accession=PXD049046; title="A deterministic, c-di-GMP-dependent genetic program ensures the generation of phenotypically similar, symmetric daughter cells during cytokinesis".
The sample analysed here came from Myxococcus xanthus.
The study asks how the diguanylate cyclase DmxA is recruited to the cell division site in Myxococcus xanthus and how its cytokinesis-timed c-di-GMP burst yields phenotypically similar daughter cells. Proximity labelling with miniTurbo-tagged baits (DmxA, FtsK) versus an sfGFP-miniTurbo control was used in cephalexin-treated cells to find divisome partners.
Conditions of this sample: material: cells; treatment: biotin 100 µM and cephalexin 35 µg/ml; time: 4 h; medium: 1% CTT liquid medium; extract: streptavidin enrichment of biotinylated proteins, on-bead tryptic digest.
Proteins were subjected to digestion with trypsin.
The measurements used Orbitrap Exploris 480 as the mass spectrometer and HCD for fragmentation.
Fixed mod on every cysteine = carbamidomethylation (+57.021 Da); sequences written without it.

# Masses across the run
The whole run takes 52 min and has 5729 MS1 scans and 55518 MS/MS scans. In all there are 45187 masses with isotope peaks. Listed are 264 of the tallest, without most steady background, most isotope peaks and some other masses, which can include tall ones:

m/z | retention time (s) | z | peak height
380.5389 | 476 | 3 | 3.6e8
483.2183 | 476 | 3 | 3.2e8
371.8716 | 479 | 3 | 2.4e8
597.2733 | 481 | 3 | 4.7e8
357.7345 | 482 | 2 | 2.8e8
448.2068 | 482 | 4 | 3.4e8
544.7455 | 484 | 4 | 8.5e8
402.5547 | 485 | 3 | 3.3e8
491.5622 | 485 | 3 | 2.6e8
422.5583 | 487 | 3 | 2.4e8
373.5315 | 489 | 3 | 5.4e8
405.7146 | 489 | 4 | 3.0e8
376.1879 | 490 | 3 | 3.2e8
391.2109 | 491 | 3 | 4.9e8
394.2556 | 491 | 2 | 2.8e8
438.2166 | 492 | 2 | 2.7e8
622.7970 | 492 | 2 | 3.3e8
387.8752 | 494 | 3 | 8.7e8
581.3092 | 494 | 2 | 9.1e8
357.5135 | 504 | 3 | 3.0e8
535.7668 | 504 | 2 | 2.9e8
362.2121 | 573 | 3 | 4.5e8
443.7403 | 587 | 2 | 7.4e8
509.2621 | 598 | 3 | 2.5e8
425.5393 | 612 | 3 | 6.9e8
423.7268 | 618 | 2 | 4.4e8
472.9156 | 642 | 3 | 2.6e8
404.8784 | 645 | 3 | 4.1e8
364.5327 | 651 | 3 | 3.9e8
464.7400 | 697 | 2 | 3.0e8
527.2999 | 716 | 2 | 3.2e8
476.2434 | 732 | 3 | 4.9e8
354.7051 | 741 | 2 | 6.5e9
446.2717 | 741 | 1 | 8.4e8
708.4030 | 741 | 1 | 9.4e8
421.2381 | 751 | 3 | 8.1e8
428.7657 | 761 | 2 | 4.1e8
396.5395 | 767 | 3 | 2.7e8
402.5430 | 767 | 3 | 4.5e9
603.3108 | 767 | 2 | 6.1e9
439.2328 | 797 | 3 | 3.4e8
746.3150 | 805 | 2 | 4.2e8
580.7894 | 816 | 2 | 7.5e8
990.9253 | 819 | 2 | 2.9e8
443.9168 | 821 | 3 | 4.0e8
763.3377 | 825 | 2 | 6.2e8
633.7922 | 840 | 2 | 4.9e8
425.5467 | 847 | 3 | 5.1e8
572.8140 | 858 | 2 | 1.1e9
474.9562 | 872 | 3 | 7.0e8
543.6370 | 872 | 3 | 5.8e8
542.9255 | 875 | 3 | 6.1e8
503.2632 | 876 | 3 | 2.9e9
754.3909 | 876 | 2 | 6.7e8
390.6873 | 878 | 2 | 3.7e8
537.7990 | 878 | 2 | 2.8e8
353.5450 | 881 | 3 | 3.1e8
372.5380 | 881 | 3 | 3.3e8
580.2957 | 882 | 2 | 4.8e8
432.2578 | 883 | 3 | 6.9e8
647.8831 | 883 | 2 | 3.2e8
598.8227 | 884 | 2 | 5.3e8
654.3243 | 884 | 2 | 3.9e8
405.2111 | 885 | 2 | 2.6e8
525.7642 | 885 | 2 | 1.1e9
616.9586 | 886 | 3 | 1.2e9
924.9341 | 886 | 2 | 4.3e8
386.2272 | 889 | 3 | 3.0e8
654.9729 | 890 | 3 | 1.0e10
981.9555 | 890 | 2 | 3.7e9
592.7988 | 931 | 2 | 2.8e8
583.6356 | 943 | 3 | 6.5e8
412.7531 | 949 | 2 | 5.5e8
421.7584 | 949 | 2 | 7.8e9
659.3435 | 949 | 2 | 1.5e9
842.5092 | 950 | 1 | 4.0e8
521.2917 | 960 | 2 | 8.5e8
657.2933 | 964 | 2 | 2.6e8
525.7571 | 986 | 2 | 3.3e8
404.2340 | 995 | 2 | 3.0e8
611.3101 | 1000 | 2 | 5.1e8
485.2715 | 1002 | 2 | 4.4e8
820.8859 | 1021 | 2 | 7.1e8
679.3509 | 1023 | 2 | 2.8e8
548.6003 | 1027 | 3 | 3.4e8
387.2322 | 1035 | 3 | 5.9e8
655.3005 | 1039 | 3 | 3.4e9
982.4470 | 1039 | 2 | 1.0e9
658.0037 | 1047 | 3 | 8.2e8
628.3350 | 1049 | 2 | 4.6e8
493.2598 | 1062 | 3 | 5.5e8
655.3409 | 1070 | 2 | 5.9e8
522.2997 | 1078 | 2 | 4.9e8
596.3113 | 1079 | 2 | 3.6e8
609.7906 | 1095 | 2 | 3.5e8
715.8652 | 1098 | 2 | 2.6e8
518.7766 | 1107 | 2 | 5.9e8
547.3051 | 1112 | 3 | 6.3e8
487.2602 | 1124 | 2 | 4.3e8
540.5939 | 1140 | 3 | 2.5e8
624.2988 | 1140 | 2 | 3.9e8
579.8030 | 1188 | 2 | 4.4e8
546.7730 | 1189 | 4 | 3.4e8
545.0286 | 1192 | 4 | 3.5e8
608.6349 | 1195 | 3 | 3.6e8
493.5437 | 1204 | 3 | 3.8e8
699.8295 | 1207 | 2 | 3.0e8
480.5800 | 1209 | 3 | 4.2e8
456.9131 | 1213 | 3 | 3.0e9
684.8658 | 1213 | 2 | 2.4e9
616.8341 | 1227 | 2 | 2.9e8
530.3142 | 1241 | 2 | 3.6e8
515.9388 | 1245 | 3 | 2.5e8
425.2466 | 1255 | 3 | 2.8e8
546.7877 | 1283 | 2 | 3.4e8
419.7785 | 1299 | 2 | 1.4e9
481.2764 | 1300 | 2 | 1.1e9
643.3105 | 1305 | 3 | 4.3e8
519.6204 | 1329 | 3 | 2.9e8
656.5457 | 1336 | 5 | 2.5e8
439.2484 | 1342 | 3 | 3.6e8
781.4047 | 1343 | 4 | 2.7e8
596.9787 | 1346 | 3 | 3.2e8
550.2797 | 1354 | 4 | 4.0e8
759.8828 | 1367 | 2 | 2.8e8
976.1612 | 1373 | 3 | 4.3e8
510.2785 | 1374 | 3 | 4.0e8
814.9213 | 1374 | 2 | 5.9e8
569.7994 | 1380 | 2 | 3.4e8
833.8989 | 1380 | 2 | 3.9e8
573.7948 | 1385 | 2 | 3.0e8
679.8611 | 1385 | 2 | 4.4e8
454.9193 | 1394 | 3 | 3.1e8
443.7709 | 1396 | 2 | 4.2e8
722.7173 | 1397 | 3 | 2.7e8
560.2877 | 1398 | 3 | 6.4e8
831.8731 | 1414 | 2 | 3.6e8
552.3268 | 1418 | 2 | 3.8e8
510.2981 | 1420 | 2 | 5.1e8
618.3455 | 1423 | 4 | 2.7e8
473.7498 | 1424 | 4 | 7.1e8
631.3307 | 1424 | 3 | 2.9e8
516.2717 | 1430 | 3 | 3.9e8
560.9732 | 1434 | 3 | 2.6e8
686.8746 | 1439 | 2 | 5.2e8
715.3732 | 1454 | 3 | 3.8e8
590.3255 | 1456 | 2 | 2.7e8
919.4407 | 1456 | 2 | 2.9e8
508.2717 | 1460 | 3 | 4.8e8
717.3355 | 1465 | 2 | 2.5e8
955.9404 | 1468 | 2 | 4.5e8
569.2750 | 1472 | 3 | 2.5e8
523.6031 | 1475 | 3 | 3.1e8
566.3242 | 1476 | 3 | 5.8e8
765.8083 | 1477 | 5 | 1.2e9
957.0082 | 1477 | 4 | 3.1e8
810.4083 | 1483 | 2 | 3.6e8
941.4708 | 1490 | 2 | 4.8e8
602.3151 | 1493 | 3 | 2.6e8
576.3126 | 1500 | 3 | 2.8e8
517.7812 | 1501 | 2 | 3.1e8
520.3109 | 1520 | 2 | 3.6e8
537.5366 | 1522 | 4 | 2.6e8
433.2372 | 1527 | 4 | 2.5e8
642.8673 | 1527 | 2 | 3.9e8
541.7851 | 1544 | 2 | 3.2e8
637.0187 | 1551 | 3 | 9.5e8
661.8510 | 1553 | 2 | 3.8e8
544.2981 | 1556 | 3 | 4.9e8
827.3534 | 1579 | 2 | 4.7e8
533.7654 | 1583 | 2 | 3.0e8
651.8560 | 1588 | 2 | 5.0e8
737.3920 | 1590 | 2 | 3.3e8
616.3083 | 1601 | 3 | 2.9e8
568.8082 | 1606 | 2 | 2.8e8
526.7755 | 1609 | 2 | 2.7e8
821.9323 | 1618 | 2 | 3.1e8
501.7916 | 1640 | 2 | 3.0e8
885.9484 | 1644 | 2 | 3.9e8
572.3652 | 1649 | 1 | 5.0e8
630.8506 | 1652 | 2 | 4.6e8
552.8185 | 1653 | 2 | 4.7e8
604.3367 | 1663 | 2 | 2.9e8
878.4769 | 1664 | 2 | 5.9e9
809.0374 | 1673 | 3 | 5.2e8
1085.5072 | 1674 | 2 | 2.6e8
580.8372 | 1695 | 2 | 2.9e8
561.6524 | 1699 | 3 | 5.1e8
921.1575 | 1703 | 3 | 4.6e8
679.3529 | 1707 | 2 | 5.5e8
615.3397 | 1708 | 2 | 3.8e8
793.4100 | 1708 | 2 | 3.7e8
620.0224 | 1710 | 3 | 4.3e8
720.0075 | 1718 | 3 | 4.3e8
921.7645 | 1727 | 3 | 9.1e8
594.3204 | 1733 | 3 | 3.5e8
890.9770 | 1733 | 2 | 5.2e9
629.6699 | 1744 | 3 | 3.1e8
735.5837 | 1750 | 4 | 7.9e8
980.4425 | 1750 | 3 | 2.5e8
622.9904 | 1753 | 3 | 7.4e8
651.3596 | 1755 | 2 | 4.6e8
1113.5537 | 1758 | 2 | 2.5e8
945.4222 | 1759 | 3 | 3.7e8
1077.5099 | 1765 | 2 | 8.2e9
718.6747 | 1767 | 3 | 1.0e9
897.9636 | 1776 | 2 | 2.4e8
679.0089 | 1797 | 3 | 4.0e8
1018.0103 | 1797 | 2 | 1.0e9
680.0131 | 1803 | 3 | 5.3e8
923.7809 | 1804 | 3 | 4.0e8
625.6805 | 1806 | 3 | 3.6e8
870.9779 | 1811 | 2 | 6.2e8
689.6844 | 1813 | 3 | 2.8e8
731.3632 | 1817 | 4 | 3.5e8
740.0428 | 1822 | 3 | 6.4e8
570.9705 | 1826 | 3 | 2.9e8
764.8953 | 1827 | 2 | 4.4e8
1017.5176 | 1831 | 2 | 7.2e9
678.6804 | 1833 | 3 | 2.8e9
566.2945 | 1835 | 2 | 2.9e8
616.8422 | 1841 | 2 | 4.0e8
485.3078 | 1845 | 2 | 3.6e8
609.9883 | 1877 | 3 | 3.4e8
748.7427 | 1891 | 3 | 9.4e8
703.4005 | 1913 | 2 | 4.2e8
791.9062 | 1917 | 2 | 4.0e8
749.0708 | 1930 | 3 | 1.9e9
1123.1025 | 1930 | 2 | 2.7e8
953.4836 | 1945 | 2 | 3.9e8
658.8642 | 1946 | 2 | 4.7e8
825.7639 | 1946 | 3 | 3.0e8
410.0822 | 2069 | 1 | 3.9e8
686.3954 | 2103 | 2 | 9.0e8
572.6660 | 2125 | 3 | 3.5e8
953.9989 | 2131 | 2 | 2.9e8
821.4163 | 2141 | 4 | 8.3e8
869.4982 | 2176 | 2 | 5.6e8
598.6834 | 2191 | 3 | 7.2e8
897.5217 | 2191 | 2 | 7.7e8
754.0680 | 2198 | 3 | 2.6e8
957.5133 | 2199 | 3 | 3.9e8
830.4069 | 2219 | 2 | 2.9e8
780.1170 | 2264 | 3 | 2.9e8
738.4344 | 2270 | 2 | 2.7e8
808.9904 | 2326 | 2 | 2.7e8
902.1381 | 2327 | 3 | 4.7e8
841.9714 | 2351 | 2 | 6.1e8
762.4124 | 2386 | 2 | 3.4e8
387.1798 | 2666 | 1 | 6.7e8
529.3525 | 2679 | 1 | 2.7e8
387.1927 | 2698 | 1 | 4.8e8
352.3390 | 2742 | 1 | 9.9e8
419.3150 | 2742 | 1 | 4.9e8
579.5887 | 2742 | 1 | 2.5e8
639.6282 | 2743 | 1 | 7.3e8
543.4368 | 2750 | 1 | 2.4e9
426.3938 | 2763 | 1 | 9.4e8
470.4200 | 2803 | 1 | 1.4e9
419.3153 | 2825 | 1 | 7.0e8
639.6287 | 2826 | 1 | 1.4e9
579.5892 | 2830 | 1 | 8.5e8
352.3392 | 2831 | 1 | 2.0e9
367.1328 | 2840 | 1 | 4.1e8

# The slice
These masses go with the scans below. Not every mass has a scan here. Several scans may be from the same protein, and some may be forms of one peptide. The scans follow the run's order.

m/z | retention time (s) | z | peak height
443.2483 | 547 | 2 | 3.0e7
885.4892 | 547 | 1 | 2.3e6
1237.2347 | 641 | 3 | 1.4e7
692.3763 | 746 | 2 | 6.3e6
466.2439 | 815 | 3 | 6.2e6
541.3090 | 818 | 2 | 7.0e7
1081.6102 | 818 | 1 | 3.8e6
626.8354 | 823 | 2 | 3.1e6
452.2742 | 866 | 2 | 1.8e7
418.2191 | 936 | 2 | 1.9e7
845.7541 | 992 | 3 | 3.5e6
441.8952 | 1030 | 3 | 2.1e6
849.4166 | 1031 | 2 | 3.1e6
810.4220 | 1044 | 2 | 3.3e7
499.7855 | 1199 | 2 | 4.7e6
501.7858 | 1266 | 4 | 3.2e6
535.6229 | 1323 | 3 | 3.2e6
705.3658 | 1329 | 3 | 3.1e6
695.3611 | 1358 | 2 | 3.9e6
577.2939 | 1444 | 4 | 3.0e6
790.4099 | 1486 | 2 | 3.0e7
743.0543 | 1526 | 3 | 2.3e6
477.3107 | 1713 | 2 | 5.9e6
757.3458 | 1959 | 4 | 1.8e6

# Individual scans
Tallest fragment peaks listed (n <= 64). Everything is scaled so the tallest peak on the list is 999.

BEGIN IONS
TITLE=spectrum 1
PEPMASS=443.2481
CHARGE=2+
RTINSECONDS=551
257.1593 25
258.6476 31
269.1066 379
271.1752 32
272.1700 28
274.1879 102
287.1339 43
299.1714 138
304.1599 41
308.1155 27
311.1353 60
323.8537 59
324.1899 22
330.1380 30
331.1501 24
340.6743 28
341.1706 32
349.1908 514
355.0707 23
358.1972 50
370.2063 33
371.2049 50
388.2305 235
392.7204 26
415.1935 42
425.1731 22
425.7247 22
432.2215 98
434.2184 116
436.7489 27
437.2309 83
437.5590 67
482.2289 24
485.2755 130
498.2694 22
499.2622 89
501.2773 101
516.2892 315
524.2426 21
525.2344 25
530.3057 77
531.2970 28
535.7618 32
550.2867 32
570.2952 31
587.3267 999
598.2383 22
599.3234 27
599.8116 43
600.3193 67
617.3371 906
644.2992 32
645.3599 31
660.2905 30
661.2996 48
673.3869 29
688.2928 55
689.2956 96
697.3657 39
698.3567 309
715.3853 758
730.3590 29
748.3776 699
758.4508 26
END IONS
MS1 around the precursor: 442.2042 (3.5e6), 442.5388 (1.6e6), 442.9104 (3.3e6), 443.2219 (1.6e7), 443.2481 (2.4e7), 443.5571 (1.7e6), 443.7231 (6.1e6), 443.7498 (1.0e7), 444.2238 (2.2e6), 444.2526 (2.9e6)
Annotated peaks:
y2 +VR	274.1879
y3 +N	388.2305
y4 +Q	516.2892
y4(2+)	258.6476
y5 +A	587.3267
y6 +Q	715.3853
y6(2+)	358.1972
b3 +GLQ	299.1714
b4 +A	370.2063
b5 +Q	498.2694
y2-17	257.1593
y3-17	371.2049
y4-17	499.2622
y5-17	570.2952
y6-17	698.3567
a3	271.1752
Likeliest peptide: GLQAQNVR
Posterior probability: 0.99
Source protein: Cold-shock protein (BHS09_16380, A0A4Y6BV86)
Likely interfering peptide: HMSGGQLR (2+, m/z 443.22): b2 269.1066, y5 530.3057, b6 598.2383, y6 617.3371, y7 748.3776

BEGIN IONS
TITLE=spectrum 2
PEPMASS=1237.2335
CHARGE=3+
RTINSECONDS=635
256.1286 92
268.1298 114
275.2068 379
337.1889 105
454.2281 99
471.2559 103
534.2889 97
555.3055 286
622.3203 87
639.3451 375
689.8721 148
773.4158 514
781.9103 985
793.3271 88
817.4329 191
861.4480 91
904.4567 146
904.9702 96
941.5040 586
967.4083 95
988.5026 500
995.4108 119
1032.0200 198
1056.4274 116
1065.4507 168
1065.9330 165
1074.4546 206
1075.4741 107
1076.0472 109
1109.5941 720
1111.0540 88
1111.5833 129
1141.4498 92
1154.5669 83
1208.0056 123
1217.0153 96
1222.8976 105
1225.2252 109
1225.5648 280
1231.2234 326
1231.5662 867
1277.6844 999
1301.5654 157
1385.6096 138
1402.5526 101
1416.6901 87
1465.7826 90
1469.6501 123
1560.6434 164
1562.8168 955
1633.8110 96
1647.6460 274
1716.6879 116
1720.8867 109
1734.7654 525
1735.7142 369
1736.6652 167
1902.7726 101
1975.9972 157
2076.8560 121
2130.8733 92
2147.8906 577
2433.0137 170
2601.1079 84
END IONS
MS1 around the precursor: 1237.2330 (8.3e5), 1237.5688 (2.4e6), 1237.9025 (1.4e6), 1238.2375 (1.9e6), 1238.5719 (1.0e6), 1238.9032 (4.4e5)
Annotated peaks: -
Likeliest peptide: unidentified

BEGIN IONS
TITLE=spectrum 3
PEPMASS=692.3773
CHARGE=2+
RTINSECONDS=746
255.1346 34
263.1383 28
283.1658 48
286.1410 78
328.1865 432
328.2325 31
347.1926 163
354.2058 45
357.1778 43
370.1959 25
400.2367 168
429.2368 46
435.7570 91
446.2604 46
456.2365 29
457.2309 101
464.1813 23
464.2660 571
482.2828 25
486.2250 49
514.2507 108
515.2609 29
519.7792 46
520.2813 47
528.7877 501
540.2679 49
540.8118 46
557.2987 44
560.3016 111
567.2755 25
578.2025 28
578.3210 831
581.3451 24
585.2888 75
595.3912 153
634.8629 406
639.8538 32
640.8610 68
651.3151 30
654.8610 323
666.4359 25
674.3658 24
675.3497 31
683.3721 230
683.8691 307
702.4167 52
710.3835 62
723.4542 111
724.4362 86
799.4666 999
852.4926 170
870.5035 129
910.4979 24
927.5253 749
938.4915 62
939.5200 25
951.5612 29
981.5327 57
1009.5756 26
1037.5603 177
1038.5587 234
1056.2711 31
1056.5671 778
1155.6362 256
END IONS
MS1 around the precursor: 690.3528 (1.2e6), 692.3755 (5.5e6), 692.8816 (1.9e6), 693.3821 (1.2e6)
Annotated peaks: -
Likeliest peptide: unassigned

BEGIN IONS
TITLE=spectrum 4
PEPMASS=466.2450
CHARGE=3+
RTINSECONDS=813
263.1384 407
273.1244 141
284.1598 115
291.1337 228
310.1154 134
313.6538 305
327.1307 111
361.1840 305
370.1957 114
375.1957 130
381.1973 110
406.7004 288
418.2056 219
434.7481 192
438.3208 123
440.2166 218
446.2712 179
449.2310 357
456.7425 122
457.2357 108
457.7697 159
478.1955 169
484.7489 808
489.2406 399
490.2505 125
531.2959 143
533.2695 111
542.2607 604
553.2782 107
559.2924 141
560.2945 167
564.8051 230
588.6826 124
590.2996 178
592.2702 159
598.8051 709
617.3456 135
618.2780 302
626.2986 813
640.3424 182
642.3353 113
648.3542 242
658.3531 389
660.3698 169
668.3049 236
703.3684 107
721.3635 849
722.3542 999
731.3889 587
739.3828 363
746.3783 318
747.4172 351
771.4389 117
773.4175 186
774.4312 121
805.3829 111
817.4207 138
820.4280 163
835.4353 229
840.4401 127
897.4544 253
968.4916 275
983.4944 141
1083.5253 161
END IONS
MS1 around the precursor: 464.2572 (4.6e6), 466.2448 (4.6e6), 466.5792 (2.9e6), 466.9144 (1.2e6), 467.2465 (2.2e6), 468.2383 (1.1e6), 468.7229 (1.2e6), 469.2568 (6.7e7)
Annotated peaks:
y3 +EAR	375.1957
y4 +N	489.2406
y5 +H	626.2986
y5(2+)	313.6538
y6 +I	739.3828
y6(2+)	370.1957
y7 +T	840.4401
y8 +G	897.4544
y8(2+)	449.2310
y9 +A	968.4916
y9(2+)	484.7489
y10 +D	1083.5253
y10(2+)	542.2607
y11(2+) +L	598.8051
y6-18	721.3635
y6-17	722.3542
y6-18(2+)	361.1840
y11-17(2+)	590.2996
Likeliest peptide: TVLDAGTIHNEAR
Posterior probability: 0.99
Source protein: SET domain-containing protein-lysine N-methyltransferase (HNV28_25000, A0A7Y4MSX7)

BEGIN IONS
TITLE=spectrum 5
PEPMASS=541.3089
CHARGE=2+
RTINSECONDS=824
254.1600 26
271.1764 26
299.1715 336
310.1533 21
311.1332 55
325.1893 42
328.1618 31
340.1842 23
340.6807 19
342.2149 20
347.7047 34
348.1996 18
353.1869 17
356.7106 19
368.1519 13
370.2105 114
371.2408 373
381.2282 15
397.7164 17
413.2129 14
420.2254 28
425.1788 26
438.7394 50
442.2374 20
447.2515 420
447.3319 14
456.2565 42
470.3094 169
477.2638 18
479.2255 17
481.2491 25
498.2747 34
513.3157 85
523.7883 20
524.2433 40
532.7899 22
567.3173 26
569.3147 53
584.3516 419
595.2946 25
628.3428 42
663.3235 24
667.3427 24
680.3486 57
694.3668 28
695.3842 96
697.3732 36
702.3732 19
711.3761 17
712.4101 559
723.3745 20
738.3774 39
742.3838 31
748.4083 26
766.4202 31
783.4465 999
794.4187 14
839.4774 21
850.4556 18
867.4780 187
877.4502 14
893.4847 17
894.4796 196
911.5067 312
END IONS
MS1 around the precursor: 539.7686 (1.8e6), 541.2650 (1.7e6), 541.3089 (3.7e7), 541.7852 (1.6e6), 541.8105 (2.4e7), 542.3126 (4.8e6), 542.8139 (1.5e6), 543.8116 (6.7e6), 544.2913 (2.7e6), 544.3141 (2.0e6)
Relative to scan 1, this peptide measures about 196.12 Da heavier. The peaks in common include scan 1's b3 and b4. Shifted by that mass, divided by the ion's charge: that scan's y2 to 470.3094 (y4 here), y3 to 584.3516 (y5 here), y4 to 712.4101 (y6 here), y4(2+) to 356.7106 (y6(2+) here), y5 to 783.4465 (y7 here).
Annotated peaks:
y3 +RPV	371.2408
y4 +V	470.3094
y5 +N	584.3516
y6 +Q	712.4101
y6(2+)	356.7106
y7 +A	783.4465
y8 +Q	911.5067
y8(2+)	456.2565
b3 +GLQ	299.1715
b4 +A	370.2105
b7 +QNV	711.3761
b8 +R	867.4780
y6-17	695.3842
y6-17(2+)	348.1996
y7-17	766.4202
y8-17	894.4796
b8-17	850.4556
a3	271.1764
a4	342.2149
int(RP)	254.1600
int(QAQ)	328.1618
int(AQNV)	413.2129
int(QNVR)	498.2747
Likeliest peptide: GLQAQNVRPV
Posterior probability: 0.99
Source protein: Cold-shock protein (BHS09_16380, A0A4Y6BV86)

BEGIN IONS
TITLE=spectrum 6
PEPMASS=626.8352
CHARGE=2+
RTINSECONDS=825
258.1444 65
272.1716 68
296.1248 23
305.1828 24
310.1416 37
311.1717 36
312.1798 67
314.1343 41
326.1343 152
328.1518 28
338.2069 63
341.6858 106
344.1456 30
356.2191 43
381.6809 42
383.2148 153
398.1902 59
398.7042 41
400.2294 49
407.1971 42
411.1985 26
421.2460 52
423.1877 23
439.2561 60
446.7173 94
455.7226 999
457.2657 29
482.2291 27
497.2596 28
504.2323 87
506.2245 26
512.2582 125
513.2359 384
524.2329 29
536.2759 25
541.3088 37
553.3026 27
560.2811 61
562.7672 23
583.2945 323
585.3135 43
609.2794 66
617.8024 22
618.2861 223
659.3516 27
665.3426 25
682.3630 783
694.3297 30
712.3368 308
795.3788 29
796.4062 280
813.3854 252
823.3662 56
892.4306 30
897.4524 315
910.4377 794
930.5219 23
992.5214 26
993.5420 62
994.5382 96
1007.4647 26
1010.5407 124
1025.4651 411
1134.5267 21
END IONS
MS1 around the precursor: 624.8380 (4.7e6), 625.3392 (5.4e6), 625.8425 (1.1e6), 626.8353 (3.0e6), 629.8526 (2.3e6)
Annotated peaks:
y2 +PR	272.1716
y3 +Q	400.2294
y5 +GQ	585.3135
y6 +P	682.3630
y6(2+)	341.6858
y7 +N	796.4062
y7(2+)	398.7042
y8 +T	897.4524
y9 +L	1010.5407
b3 +ELL	356.2191
b4 +T	457.2657
y6-17	665.3426
y9-18	992.5214
y9-17(2+)	497.2596
b3-18	338.2069
b4-18	439.2561
b5-18	553.3026
int(PGQQ)	411.1985
Likeliest peptide: ELLTNPGQQPR
Posterior probability: 0.99
Source protein: Polyketide synthase type I (MXAN_4526, Q1D3S9)

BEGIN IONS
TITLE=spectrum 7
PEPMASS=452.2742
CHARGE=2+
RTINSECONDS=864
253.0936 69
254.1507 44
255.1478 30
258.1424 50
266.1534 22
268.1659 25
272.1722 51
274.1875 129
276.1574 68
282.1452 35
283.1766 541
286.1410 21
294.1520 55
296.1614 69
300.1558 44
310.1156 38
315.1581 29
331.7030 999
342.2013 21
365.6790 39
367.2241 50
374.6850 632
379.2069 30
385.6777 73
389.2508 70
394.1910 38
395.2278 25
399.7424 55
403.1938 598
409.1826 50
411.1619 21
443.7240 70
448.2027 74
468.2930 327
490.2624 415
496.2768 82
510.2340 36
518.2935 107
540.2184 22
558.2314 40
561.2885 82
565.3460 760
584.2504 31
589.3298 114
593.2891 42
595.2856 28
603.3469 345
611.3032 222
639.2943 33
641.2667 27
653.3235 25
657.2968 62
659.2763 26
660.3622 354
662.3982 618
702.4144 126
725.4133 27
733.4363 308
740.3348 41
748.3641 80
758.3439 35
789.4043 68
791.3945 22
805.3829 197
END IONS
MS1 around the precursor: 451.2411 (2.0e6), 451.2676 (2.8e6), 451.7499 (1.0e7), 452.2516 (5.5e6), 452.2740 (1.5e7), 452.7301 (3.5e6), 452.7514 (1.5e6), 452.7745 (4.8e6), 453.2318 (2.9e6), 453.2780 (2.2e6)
Annotated peaks:
y2 +PR	272.1722
y4 +PV	468.2930
y5 +P	565.3460
y5(2+)	283.1766
y6 +P	662.3982
y6(2+)	331.7030
y7 +A	733.4363
y7(2+)	367.2241
y2-17	255.1478
int(VAP)	268.1659
Likeliest peptide: AVAPPPVPR
Posterior probability: 0.80

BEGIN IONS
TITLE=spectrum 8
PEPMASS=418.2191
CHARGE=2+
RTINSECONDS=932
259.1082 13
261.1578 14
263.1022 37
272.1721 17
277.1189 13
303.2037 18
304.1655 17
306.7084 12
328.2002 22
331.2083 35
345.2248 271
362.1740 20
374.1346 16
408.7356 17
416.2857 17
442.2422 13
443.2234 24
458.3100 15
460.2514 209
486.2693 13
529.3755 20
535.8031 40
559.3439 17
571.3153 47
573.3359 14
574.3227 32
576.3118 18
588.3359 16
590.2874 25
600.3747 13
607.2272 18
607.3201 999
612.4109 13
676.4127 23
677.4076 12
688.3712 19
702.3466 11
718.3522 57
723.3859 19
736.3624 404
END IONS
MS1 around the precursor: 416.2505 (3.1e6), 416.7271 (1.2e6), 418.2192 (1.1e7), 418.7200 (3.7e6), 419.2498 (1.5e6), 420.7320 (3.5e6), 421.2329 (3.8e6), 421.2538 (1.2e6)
Annotated peaks:
y3 +VAR	345.2248
y4 +D	460.2514
y5 +F	607.3201
y5(2+)	304.1655
y6 +E	736.3624
b5	590.2874
y3-17	328.2002
y4-18	442.2422
y4-17	443.2234
y6-18	718.3522
int(EF-18)	259.1082
int(FD)	263.1022
int(EF)	277.1189
int(FDV)	362.1740
Likeliest peptide: VEFDVAR
Posterior probability: 0.90
Next best: VEFEVGR 0.10
Another sequence also explains some of the peaks.
Source protein: Cold-shock protein (BHS09_16380, A0A4Y6BV86)

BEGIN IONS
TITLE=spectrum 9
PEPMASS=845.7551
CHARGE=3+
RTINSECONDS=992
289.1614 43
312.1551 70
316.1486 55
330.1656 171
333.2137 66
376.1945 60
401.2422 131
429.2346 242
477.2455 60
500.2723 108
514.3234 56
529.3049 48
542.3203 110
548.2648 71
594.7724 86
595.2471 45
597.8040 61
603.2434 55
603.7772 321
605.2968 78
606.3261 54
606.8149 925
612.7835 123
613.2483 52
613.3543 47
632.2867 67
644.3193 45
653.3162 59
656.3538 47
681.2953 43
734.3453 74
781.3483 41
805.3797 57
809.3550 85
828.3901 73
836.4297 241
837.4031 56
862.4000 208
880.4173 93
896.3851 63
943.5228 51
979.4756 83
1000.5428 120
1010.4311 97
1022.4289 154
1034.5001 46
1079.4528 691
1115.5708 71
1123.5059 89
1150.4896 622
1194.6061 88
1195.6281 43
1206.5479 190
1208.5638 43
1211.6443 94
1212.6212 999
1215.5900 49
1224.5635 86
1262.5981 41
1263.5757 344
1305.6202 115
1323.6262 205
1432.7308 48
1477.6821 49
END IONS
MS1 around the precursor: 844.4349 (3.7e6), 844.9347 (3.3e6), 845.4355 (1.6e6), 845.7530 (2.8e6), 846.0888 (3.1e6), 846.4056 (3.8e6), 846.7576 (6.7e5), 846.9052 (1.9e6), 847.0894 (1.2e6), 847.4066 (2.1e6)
Annotated peaks:
y3 +VSK	333.2137
y9	943.5228
y10 +G	1000.5428
y11 +N[+0.9840]	1115.5708
y12 +P	1212.6212
y12(2+)	606.8149
y13(2+) +V	656.3538
b7	681.2953
b9 +GA	809.3550
b10 +S	896.3851
b12 +GG	1010.4311
b13 +L	1123.5059
b14 +T	1224.5635
b14(2+)	612.7835
b15 +V	1323.6262
y12-18	1194.6061
y12-18(2+)	597.8040
b14-18	1206.5479
b14-18(2+)	603.7772
b15-18	1305.6202
b15-18(2+)	653.3162
int(VPN[+0.9840])	312.1551
Likeliest peptide: GSAVNHDGASGGLTVPN[+0.9840]GPSQQAVVSK
Posterior probability: 0.90
Source protein: Polyketide synthase type I (MXAN_4526, Q1D3S9)

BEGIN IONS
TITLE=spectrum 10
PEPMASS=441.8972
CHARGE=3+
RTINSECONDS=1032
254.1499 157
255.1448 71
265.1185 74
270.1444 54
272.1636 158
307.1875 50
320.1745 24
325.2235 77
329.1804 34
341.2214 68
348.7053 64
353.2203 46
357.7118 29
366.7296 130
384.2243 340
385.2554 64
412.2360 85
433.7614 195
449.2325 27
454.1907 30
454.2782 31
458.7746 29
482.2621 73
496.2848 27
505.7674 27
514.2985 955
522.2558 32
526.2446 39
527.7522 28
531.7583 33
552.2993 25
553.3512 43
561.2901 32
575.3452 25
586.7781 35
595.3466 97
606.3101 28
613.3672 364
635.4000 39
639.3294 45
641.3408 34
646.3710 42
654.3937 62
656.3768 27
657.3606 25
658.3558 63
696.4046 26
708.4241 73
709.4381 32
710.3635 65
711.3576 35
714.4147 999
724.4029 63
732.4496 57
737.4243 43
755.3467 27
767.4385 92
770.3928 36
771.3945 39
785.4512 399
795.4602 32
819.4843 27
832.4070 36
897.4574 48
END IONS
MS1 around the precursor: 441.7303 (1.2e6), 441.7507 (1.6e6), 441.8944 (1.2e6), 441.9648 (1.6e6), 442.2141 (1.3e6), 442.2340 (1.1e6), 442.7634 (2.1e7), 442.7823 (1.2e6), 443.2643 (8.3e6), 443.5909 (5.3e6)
Annotated peaks:
y5	635.4000
y6 +P	732.4496
y6(2+)	366.7296
y7 +S	819.4843
y8(2+) +P	458.7746
a2	265.1185
Likeliest peptide: YEDPSPPHLIR
Posterior probability: 0.65
Next best: YEDPSPPHLLR 0.25
The sequence fits with Ile and with Leu.
Source protein: non-specific serine/threonine protein kinase (MXAN_2596, Q1D958)

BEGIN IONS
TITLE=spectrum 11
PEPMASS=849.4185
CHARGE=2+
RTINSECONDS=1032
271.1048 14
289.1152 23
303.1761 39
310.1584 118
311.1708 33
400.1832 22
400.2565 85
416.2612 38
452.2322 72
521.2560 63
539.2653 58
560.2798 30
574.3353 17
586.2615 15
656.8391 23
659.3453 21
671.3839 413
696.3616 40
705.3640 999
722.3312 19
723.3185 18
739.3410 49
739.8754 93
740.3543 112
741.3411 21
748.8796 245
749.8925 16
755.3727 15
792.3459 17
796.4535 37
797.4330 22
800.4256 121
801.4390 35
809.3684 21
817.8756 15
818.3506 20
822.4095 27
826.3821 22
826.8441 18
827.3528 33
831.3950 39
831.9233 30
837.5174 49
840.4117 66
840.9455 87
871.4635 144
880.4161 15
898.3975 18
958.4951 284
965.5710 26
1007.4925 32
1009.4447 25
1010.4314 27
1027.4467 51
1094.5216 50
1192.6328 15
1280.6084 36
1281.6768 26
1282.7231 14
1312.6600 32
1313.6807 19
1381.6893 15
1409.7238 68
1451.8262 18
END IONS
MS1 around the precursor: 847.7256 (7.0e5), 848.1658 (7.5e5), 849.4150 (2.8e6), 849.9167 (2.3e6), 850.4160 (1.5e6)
Annotated peaks:
y2 +QR	303.1761
y3 +L	416.2612
y5 +SA	574.3353
y6 +P	671.3839
y7 +E	800.4256
y8 +A	871.4635
y9 +S	958.4951
y10 +K[+226.0776]	1312.6600
y10(2+)	656.8391
y11 +P	1409.7238
y11(2+)	705.3640
y12(2+) +S	748.8796
b3 +SNS	289.1152
b7	898.3975
b8 +E	1027.4467
y11-18(2+)	696.3616
y12-18(2+)	739.8754
b3-18	271.1048
b5-18	722.3312
b5-17	723.3185
b6-18	809.3684
b8-18	1009.4447
b8-17	1010.4314
p-18(2+)	840.4117
int(PK[+226.0776])	452.2322
int(SPK[+226.0776]-18)	521.2560
int(SPK[+226.0776])	539.2653
int(PK[+226.0776]SAE)	739.3410
Likeliest peptide: SNSPK[+226.0776]SAEPSALQR
Posterior probability: 0.90
Source protein: Polyketide synthase type I (MXAN_4526, Q1D3S9)

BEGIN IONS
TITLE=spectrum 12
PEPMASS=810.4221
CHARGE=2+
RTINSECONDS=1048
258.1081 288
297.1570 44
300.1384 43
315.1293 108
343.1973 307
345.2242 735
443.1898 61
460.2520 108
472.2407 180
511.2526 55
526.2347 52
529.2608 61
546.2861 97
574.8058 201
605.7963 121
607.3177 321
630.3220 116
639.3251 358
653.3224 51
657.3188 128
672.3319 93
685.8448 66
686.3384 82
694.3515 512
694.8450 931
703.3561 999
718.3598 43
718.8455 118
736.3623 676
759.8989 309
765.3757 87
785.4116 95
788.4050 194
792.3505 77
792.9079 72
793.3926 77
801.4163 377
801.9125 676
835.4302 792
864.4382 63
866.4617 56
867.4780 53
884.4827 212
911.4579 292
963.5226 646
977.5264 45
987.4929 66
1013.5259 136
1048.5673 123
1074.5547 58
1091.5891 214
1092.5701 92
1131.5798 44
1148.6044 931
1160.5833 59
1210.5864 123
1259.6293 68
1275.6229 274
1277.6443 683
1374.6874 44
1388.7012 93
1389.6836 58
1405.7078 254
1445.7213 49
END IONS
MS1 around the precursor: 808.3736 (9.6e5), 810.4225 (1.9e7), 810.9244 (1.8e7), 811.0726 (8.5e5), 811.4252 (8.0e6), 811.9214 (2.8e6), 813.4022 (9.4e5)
Relative to scan 8, this peptide measures about 784.41 Da heavier. Recurring here: scan 8's y3, y4, y5 and y6. Shifted by that mass: scan 8's b5 to 1374.6874 (b12 here).
Annotated peaks:
y3 +VAR	345.2242
y4 +D	460.2520
y5 +F	607.3177
y6 +E	736.3623
y7 +V	835.4302
y8 +K	963.5226
y9 +Q	1091.5891
y10 +G	1148.6044
y10(2+)	574.8058
y11 +E	1277.6443
y11(2+)	639.3251
y12 +Q	1405.7078
y12(2+)	703.3561
y13(2+) +L	759.8989
b3 +TLQ	343.1973
b4 +E	472.2407
b5 +G	529.2608
b6 +Q	657.3188
b7 +K	785.4116
b8 +V	884.4827
b9 +E	1013.5259
b10 +F	1160.5833
b11 +D	1275.6229
b12 +V	1374.6874
b13 +A	1445.7213
y9-17	1074.5547
y10-17	1131.5798
y11-18	1259.6293
y11-18(2+)	630.3220
y12-18(2+)	694.3515
y12-17(2+)	694.8450
b5-18	511.2526
p-18(2+)	801.4163
p-17(2+)	801.9125
int(QE)	258.1081
int(QEG)	315.1293
int(QEGQ)	443.1898
Likeliest peptide: TLQEGQKVEFDVAR
Posterior probability: 0.99
Source protein: Cold-shock protein (BHS09_16380, A0A4Y6BV86)

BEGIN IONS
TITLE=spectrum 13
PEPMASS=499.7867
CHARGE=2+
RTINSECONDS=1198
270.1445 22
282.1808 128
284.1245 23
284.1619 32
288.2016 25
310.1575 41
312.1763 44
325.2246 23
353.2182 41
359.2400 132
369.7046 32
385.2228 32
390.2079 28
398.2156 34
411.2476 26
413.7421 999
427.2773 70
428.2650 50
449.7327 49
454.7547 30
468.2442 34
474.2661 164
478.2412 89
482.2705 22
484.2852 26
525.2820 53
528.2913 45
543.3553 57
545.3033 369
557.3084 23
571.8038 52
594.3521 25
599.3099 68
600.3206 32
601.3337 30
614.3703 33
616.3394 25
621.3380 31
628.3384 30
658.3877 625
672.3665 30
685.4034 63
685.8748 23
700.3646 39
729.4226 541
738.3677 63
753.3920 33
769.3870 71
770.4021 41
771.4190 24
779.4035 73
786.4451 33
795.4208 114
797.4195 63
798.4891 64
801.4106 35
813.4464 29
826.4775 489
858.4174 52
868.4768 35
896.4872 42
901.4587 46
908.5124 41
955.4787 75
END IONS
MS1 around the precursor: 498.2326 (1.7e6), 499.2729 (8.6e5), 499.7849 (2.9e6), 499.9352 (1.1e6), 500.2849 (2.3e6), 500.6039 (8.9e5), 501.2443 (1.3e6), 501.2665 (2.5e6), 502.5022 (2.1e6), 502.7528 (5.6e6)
Annotated peaks:
y3 +LAR	359.2400
y4 +D	474.2661
y5 +A	545.3033
y6 +L	658.3877
y7 +A	729.4226
y8 +P	826.4775
y8(2+)	413.7421
b3 +TAP	270.1445
int(PAL)	282.1808
int(APAL)	353.2182
int(PALAD)	468.2442
Likeliest peptide: TAPALADLAR
Posterior probability: 0.99
Source protein: Polyketide synthase type I (MXAN_4526, Q1D3S9)

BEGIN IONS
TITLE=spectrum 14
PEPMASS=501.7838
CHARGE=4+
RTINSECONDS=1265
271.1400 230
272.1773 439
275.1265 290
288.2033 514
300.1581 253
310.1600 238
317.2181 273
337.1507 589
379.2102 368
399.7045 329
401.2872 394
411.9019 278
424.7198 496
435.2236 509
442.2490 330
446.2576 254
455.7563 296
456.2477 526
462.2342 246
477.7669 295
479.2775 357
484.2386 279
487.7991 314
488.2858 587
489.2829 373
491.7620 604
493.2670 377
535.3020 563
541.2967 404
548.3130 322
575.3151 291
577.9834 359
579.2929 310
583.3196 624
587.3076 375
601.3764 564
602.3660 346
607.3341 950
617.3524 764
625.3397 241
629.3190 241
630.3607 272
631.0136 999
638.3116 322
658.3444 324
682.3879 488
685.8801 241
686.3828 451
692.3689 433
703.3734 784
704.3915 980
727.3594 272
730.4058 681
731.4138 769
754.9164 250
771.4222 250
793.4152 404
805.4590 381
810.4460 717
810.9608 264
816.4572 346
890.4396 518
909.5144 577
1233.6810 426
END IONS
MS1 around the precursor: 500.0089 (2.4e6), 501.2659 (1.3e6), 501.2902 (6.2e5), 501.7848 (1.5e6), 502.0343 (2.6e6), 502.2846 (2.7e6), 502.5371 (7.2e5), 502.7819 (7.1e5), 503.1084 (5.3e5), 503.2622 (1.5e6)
Annotated peaks:
y3 +LGK	317.2181
y4 +E	446.2576
y5 +H	583.3196
y6 +V	682.3879
y7 +Q	810.4460
y8 +V	909.5144
y11 +PNI	1233.6810
y11(2+)	617.3524
y11(3+)	411.9019
y12(2+) +H	685.8801
y14(2+) +LH	810.9608
y16(3+) +AQ	607.3341
y16(4+)	455.7563
y17(3+) +A	631.0136
b7	771.4222
b9(2+) +PN	491.7620
b10(2+) +I	548.3130
y7-17	793.4152
int(AAQ)	271.1400
int(QLH)	379.2102
Likeliest peptide: IAAQLHHPNIVQVHELGK
Posterior probability: 0.99
Source protein: non-specific serine/threonine protein kinase (MXAN_2596, Q1D958)

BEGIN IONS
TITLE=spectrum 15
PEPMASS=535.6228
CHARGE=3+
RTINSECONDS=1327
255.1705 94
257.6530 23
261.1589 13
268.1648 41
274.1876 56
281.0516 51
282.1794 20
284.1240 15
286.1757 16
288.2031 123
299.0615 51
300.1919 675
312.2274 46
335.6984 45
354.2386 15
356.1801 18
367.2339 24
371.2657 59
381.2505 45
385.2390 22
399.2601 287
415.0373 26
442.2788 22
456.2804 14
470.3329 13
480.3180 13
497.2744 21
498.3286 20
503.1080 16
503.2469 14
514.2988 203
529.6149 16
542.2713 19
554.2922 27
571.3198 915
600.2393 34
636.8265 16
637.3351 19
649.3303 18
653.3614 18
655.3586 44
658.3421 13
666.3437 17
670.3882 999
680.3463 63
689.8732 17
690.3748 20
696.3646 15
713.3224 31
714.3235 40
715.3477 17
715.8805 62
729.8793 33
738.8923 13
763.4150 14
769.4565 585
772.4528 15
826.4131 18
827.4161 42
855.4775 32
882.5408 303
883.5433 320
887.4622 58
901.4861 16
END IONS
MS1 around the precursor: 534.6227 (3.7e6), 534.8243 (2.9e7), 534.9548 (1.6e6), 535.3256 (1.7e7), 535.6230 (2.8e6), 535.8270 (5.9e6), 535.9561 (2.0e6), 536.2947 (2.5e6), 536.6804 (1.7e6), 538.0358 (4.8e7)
Annotated peaks:
y12(2+)	696.3646
b6(2+)	356.1801
b11(2+)	636.8265
b12(2+) +S	680.3463
b13(2+) +V	729.8793
p-18(3+)	529.6149
Likeliest peptide: GRPEDRPFFIGSVK
Posterior probability: 0.90
Source protein: Polyketide synthase type I (MXAN_4526, Q1D3S9)
Likely interfering peptide: SVIVVGPELR (2+, m/z 534.82): y2 288.2031, b3 300.1919, b4 399.2601, b5 498.3286, y4 514.2988, y5 571.3198, y6 670.3882, y7 769.4565, y8 882.5408

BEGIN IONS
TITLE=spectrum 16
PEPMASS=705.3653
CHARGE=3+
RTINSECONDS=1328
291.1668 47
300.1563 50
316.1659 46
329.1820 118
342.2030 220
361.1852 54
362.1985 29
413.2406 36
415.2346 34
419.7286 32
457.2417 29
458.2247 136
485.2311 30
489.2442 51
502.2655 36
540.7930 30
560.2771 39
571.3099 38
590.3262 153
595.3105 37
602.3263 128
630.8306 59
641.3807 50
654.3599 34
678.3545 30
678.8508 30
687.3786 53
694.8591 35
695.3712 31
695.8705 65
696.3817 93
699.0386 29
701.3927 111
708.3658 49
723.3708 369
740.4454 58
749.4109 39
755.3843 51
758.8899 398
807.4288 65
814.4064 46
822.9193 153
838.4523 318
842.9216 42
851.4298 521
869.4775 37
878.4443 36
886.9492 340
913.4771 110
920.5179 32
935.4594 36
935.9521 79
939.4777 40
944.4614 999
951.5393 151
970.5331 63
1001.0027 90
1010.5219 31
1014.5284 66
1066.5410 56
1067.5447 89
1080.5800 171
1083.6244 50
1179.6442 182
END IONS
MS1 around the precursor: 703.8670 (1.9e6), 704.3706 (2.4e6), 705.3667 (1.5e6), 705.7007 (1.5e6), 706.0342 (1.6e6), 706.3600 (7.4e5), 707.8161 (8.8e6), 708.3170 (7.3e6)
Annotated peaks:
y10(2+)	595.3105
y11(2+) +A	630.8306
y12(2+) +Q	694.8591
y13(2+) +G	723.3708
y14(2+) +A	758.8899
y15(2+) +Q	822.9193
y16(2+) +G	851.4298
y17(2+) +A	886.9492
y18(2+) +D	944.4614
y19(2+) +L	1001.0027
b3 +LLD	342.2030
b4 +A	413.2406
y7-17	869.4775
y15-17(2+)	814.4064
y16-17(2+)	842.9216
y18-18(2+)	935.4594
y18-17(2+)	935.9521
b8-18	708.3658
int(LDA)	300.1563
Likeliest peptide: LLDAGQAGQASESLEAIRER
Posterior probability: 0.99
Source protein: Polyketide synthase type I (MXAN_4526, Q1D3S9)

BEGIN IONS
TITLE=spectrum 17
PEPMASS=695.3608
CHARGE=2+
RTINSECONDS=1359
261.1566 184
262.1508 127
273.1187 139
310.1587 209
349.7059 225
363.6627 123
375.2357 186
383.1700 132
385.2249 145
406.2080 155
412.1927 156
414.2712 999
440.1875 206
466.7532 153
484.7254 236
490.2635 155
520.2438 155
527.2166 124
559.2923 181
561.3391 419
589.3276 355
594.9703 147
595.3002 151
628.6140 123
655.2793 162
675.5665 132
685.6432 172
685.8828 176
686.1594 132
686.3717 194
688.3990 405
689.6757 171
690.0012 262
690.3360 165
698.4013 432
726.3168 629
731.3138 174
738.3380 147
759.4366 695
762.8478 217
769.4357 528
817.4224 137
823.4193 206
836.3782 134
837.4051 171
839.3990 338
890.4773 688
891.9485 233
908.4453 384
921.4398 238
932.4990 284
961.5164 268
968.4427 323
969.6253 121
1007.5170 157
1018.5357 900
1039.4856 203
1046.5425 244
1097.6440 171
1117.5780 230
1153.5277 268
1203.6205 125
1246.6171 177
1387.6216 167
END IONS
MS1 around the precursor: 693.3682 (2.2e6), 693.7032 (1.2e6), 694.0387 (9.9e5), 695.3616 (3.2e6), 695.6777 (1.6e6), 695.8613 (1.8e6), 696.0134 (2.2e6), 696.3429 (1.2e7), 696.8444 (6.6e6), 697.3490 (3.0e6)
Annotated peaks:
y2 +SR	262.1508
y3 +L	375.2357
y4 +D	490.2635
y5 +V	589.3276
y6 +V	688.3990
y7 +A	759.4366
y8 +M	890.4773
y9 +A	961.5164
y10 +G	1018.5357
y12 +GQ	1203.6205
int(SGQ)	273.1187
Likeliest peptide: VSGQGAMAVVDLSR
Posterior probability: 0.99
Source protein: Polyketide synthase type I (MXAN_4526, Q1D3S9)
Likely interfering peptide: TPDAVAVAFESER (2+, m/z 696.34): y6 738.3380, y7 837.4051, y8 908.4453, y9 1007.5170

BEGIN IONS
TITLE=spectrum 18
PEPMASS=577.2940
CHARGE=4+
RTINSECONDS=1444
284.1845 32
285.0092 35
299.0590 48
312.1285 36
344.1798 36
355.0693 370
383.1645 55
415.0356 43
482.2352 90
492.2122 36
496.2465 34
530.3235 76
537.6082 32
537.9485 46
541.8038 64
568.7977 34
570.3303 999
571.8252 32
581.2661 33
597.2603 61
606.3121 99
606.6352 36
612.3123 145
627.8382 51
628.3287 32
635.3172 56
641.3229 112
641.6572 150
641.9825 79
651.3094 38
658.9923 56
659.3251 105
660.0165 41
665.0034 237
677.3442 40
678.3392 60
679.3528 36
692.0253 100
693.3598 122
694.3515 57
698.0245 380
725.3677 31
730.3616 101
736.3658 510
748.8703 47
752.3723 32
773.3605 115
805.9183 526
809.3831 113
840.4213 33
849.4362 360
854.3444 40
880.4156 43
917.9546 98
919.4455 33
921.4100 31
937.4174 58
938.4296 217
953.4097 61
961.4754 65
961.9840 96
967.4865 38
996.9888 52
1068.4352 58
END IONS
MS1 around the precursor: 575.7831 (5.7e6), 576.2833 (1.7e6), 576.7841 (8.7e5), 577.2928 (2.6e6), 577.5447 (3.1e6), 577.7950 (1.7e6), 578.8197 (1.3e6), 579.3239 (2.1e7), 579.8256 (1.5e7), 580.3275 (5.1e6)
Annotated peaks:
y4	530.3235
y9(2+)	570.3303
y10(2+) +D	627.8382
y11(2+) +M	693.3598
y13(2+) +PQ	805.9183
y13(3+)	537.6082
y14(2+) +S	849.4362
y15(2+) +H	917.9546
y15(3+)	612.3123
y16(2+) +S	961.4754
y16(3+)	641.3229
y17(2+) +A	996.9888
y17(3+)	665.0034
y18(3+) +V	698.0245
y19(3+) +D	736.3658
y5-17	628.3287
y12-17(2+)	748.8703
y14-18(2+)	840.4213
b16-17(2+)	880.4156
int(SHS)	312.1285
int(ASHS)	383.1645
y16(3+) isotope	641.6572
y16(2+) isotope	961.9840
Likeliest peptide: VDVASHSPQMDPLRQDLLER
Posterior probability: 0.99
Source protein: Polyketide synthase type I (MXAN_4526, Q1D3S9)

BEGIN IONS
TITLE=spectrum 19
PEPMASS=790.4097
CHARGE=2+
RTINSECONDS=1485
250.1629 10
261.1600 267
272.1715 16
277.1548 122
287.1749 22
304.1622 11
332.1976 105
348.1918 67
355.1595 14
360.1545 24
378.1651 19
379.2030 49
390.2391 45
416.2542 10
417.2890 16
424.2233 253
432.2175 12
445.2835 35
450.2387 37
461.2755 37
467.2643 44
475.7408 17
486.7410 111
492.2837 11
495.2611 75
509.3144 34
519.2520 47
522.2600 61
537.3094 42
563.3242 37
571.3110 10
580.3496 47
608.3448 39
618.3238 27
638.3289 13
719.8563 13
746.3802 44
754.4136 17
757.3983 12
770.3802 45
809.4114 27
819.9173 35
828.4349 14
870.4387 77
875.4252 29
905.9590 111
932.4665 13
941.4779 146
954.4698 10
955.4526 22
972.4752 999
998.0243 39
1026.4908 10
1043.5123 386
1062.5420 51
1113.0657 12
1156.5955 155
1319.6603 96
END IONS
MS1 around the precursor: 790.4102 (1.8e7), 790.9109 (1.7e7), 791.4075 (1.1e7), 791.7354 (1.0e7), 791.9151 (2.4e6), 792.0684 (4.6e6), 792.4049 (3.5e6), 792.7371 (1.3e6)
Annotated peaks:
y2 +ER	304.1622
y3 +Q	432.2175
y4 +S	519.2520
y5 +V	618.3238
y6 +Q	746.3802
y7 +E	875.4252
y8 +P	972.4752
y8(2+)	486.7410
y9 +A	1043.5123
y9(2+)	522.2600
y10 +L	1156.5955
y11 +Y	1319.6603
b2 +FL	261.1600
b3 +Y	424.2233
b4 +L	537.3094
b5 +A	608.3448
y8-18	954.4698
y8-17	955.4526
y9-17	1026.4908
a4	509.3144
a5	580.3496
int(LY)	277.1548
int(YLA)	348.1918
int(PEQ)	355.1595
int(LYL)	390.2391
int(LYLA)	461.2755
Likeliest peptide: FLYLAPEQVSQER
Posterior probability: 0.99
Source protein: non-specific serine/threonine protein kinase (MXAN_2596, Q1D958)

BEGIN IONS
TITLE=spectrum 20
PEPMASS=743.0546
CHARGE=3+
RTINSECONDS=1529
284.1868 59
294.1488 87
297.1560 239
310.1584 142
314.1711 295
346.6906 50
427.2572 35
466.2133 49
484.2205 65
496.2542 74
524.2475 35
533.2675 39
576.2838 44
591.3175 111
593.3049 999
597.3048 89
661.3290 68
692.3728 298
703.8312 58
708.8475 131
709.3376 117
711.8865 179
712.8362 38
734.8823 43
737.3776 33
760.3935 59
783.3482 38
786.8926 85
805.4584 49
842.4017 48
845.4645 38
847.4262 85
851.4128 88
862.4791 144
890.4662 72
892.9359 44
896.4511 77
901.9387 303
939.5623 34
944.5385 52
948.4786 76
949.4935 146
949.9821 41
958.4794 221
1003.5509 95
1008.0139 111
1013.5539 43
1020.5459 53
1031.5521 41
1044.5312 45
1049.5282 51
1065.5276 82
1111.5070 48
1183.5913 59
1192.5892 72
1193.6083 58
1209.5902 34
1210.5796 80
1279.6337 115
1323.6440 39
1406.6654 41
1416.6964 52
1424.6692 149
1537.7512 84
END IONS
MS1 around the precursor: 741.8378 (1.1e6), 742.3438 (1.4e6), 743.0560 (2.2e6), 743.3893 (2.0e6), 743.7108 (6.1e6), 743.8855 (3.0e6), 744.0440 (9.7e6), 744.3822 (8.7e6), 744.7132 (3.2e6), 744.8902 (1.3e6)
Annotated peaks:
y4	533.2675
y5 +Q	661.3290
y6 +V	760.3935
y7 +S	847.4262
y8 +T	948.4786
y9 +T	1049.5282
b10	845.4645
b11 +V	944.5385
b12 +S	1031.5521
b12-18	1013.5539
p-17(3+)	737.3776
Likeliest peptide: AGAGAHPLLGVSFTTSVQQETR
Posterior probability: 0.90
Source protein: Polyketide synthase type I (MXAN_4526, Q1D3S9)

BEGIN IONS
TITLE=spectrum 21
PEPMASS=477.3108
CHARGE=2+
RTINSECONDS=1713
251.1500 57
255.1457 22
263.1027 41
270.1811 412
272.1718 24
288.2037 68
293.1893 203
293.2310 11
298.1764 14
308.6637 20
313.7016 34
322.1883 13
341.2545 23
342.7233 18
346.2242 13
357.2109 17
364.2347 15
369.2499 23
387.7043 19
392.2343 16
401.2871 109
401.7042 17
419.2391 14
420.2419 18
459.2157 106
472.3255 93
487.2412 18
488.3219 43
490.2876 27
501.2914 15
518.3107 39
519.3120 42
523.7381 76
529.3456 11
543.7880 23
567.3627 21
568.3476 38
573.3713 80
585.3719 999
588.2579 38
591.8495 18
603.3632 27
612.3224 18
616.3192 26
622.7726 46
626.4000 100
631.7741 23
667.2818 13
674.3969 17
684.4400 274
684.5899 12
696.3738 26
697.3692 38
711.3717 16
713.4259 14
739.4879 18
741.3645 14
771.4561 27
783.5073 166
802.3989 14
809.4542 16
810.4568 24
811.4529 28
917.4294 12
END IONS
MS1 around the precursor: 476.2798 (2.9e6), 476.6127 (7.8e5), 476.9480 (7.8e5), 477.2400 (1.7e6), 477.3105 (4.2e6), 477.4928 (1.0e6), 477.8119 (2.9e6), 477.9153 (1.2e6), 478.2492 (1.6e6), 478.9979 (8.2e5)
Annotated peaks:
y2 +LR	288.2037
y3 +L	401.2871
y4 +S	488.3219
y5 +P	585.3719
y5(2+)	293.1893
y6 +V	684.4400
y6(2+)	342.7233
y7 +V	783.5073
b3 +GLV	270.1811
b4 +V	369.2499
y5-18	567.3627
y5-17	568.3476
a4	341.2545
int(PSL)	298.1764
Likeliest peptide: GLVVPSLLR
Posterior probability: 0.99
Source protein: Polyketide synthase type I (MXAN_4526, Q1D3S9)
Likely interfering peptide: HILHDWDEESATAILR (4+, m/z 477.24): b2 251.1500, b3 364.2347, y4 472.3255, b4 501.2914, y5 573.3713, b5 616.3192, b6 802.3989, b7 917.4294

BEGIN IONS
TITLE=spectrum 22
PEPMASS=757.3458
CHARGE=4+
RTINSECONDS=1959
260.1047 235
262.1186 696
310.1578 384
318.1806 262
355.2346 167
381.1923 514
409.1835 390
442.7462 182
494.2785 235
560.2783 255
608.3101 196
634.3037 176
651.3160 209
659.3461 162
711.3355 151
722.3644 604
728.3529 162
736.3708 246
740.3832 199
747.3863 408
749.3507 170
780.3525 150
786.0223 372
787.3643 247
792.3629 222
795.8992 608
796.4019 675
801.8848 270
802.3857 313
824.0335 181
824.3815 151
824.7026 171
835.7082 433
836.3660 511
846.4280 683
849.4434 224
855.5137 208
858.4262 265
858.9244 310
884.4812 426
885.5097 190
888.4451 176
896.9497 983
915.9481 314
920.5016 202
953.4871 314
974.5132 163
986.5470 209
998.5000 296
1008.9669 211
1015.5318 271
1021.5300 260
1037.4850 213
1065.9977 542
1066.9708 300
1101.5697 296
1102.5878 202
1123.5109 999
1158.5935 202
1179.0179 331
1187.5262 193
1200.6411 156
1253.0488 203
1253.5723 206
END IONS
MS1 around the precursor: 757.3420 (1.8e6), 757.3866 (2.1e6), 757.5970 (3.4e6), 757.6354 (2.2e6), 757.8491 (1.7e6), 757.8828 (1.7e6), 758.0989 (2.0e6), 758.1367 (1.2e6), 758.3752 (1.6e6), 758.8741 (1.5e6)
Annotated peaks:
y5	608.3101
y6 +Q	736.3708
y7 +I	849.4434
y8 +A	920.5016
y9 +T	1021.5300
y10 +H	1158.5935
y12(2+) +CH	728.3529
y13(2+) +F	801.8848
y14(2+) +L	858.4262
y15(2+) +D	915.9481
y17(2+) +GE	1008.9669
y18(2+) +G	1037.4850
y19(2+) +G	1065.9977
y20(2+) +D	1123.5109
y20(3+)	749.3507
y21(2+) +Q	1187.5262
y22(2+) +M	1253.0488
y22(3+)	835.7082
b3 +GFG	262.1186
b4 +F	409.1835
y21-17(2+)	1179.0179
a4	381.1923
int(GFI)	318.1806
y13(2+) isotope	802.3857
y14(2+) isotope	858.9244
Likeliest peptide: GFGFIMQDGGGEDLFCHHTAIQTQGFR
Posterior probability: 0.99
Source protein: Cold-shock protein (BHS09_16380, A0A4Y6BV86)

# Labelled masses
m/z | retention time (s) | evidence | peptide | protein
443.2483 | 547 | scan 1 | GLQAQNVR | Cold-shock protein (A0A4Y6BV86)
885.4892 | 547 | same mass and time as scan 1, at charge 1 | GLQAQNVR | Cold-shock protein (A0A4Y6BV86)
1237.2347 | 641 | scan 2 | no label | -
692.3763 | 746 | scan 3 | no label | -
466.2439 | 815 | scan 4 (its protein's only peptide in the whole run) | TVLDAGTIHNEAR | SET domain-containing protein-lysine N-methyltransferase (A0A7Y4MSX7) (rests on one peptide)
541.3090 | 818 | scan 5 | GLQAQNVRPV | Cold-shock protein (A0A4Y6BV86)
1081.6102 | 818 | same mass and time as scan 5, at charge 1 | GLQAQNVRPV | Cold-shock protein (A0A4Y6BV86)
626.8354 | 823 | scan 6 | ELLTNPGQQPR | Polyketide synthase type I (Q1D3S9)
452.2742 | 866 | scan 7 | AVAPPPVPR (uncertain) | -
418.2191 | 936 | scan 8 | VEFDVAR | Cold-shock protein (A0A4Y6BV86)
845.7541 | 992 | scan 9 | GSAVNHDGASGGLTVPN[+0.9840]GPSQQAVVSK | Polyketide synthase type I (Q1D3S9)
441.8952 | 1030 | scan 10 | YEDPSPPHLIR (I or L uncertain) | non-specific serine/threonine protein kinase (Q1D958)
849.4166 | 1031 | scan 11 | SNSPK[+226.0776]SAEPSALQR | Polyketide synthase type I (Q1D3S9)
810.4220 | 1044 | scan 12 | TLQEGQKVEFDVAR | Cold-shock protein (A0A4Y6BV86)
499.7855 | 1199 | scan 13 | TAPALADLAR | Polyketide synthase type I (Q1D3S9)
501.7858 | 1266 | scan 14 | IAAQLHHPNIVQVHELGK | non-specific serine/threonine protein kinase (Q1D958)
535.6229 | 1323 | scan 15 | GRPEDRPFFIGSVK | Polyketide synthase type I (Q1D3S9)
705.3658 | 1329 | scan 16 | LLDAGQAGQASESLEAIRER | Polyketide synthase type I (Q1D3S9)
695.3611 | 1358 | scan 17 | VSGQGAMAVVDLSR | Polyketide synthase type I (Q1D3S9)
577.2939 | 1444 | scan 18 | VDVASHSPQMDPLRQDLLER | Polyketide synthase type I (Q1D3S9)
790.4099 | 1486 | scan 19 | FLYLAPEQVSQER | non-specific serine/threonine protein kinase (Q1D958)
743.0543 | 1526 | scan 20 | AGAGAHPLLGVSFTTSVQQETR | Polyketide synthase type I (Q1D3S9)
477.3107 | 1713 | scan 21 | GLVVPSLLR | Polyketide synthase type I (Q1D3S9)
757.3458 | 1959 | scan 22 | GFGFIMQDGGGEDLFCHHTAIQTQGFR | Cold-shock protein (A0A4Y6BV86)

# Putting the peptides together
- Scans 1, 5, 8, 12 and 22: 5 peptides of Cold-shock protein (BHS09_16380, A0A4Y6BV86). These scans cover residues 14-54 and 58-67 of its 67 residues.
- Scans 6, 9, 11, 13, 15, 16, 17, 18, 20 and 21: 10 peptides of Polyketide synthase type I (MXAN_4526, Q1D3S9). These scans cover residues 2-15, 300-326, 366-379, 487-496, 611-621, 689-702, 755-774, 857-865, 929-950 and 1054-1073 of its 2146 residues.
- Scans 10, 14 and 19: 3 peptides of non-specific serine/threonine protein kinase (MXAN_2596, Q1D958). These scans cover residues 85-102, 209-221 and 259-269 of its 841 residues.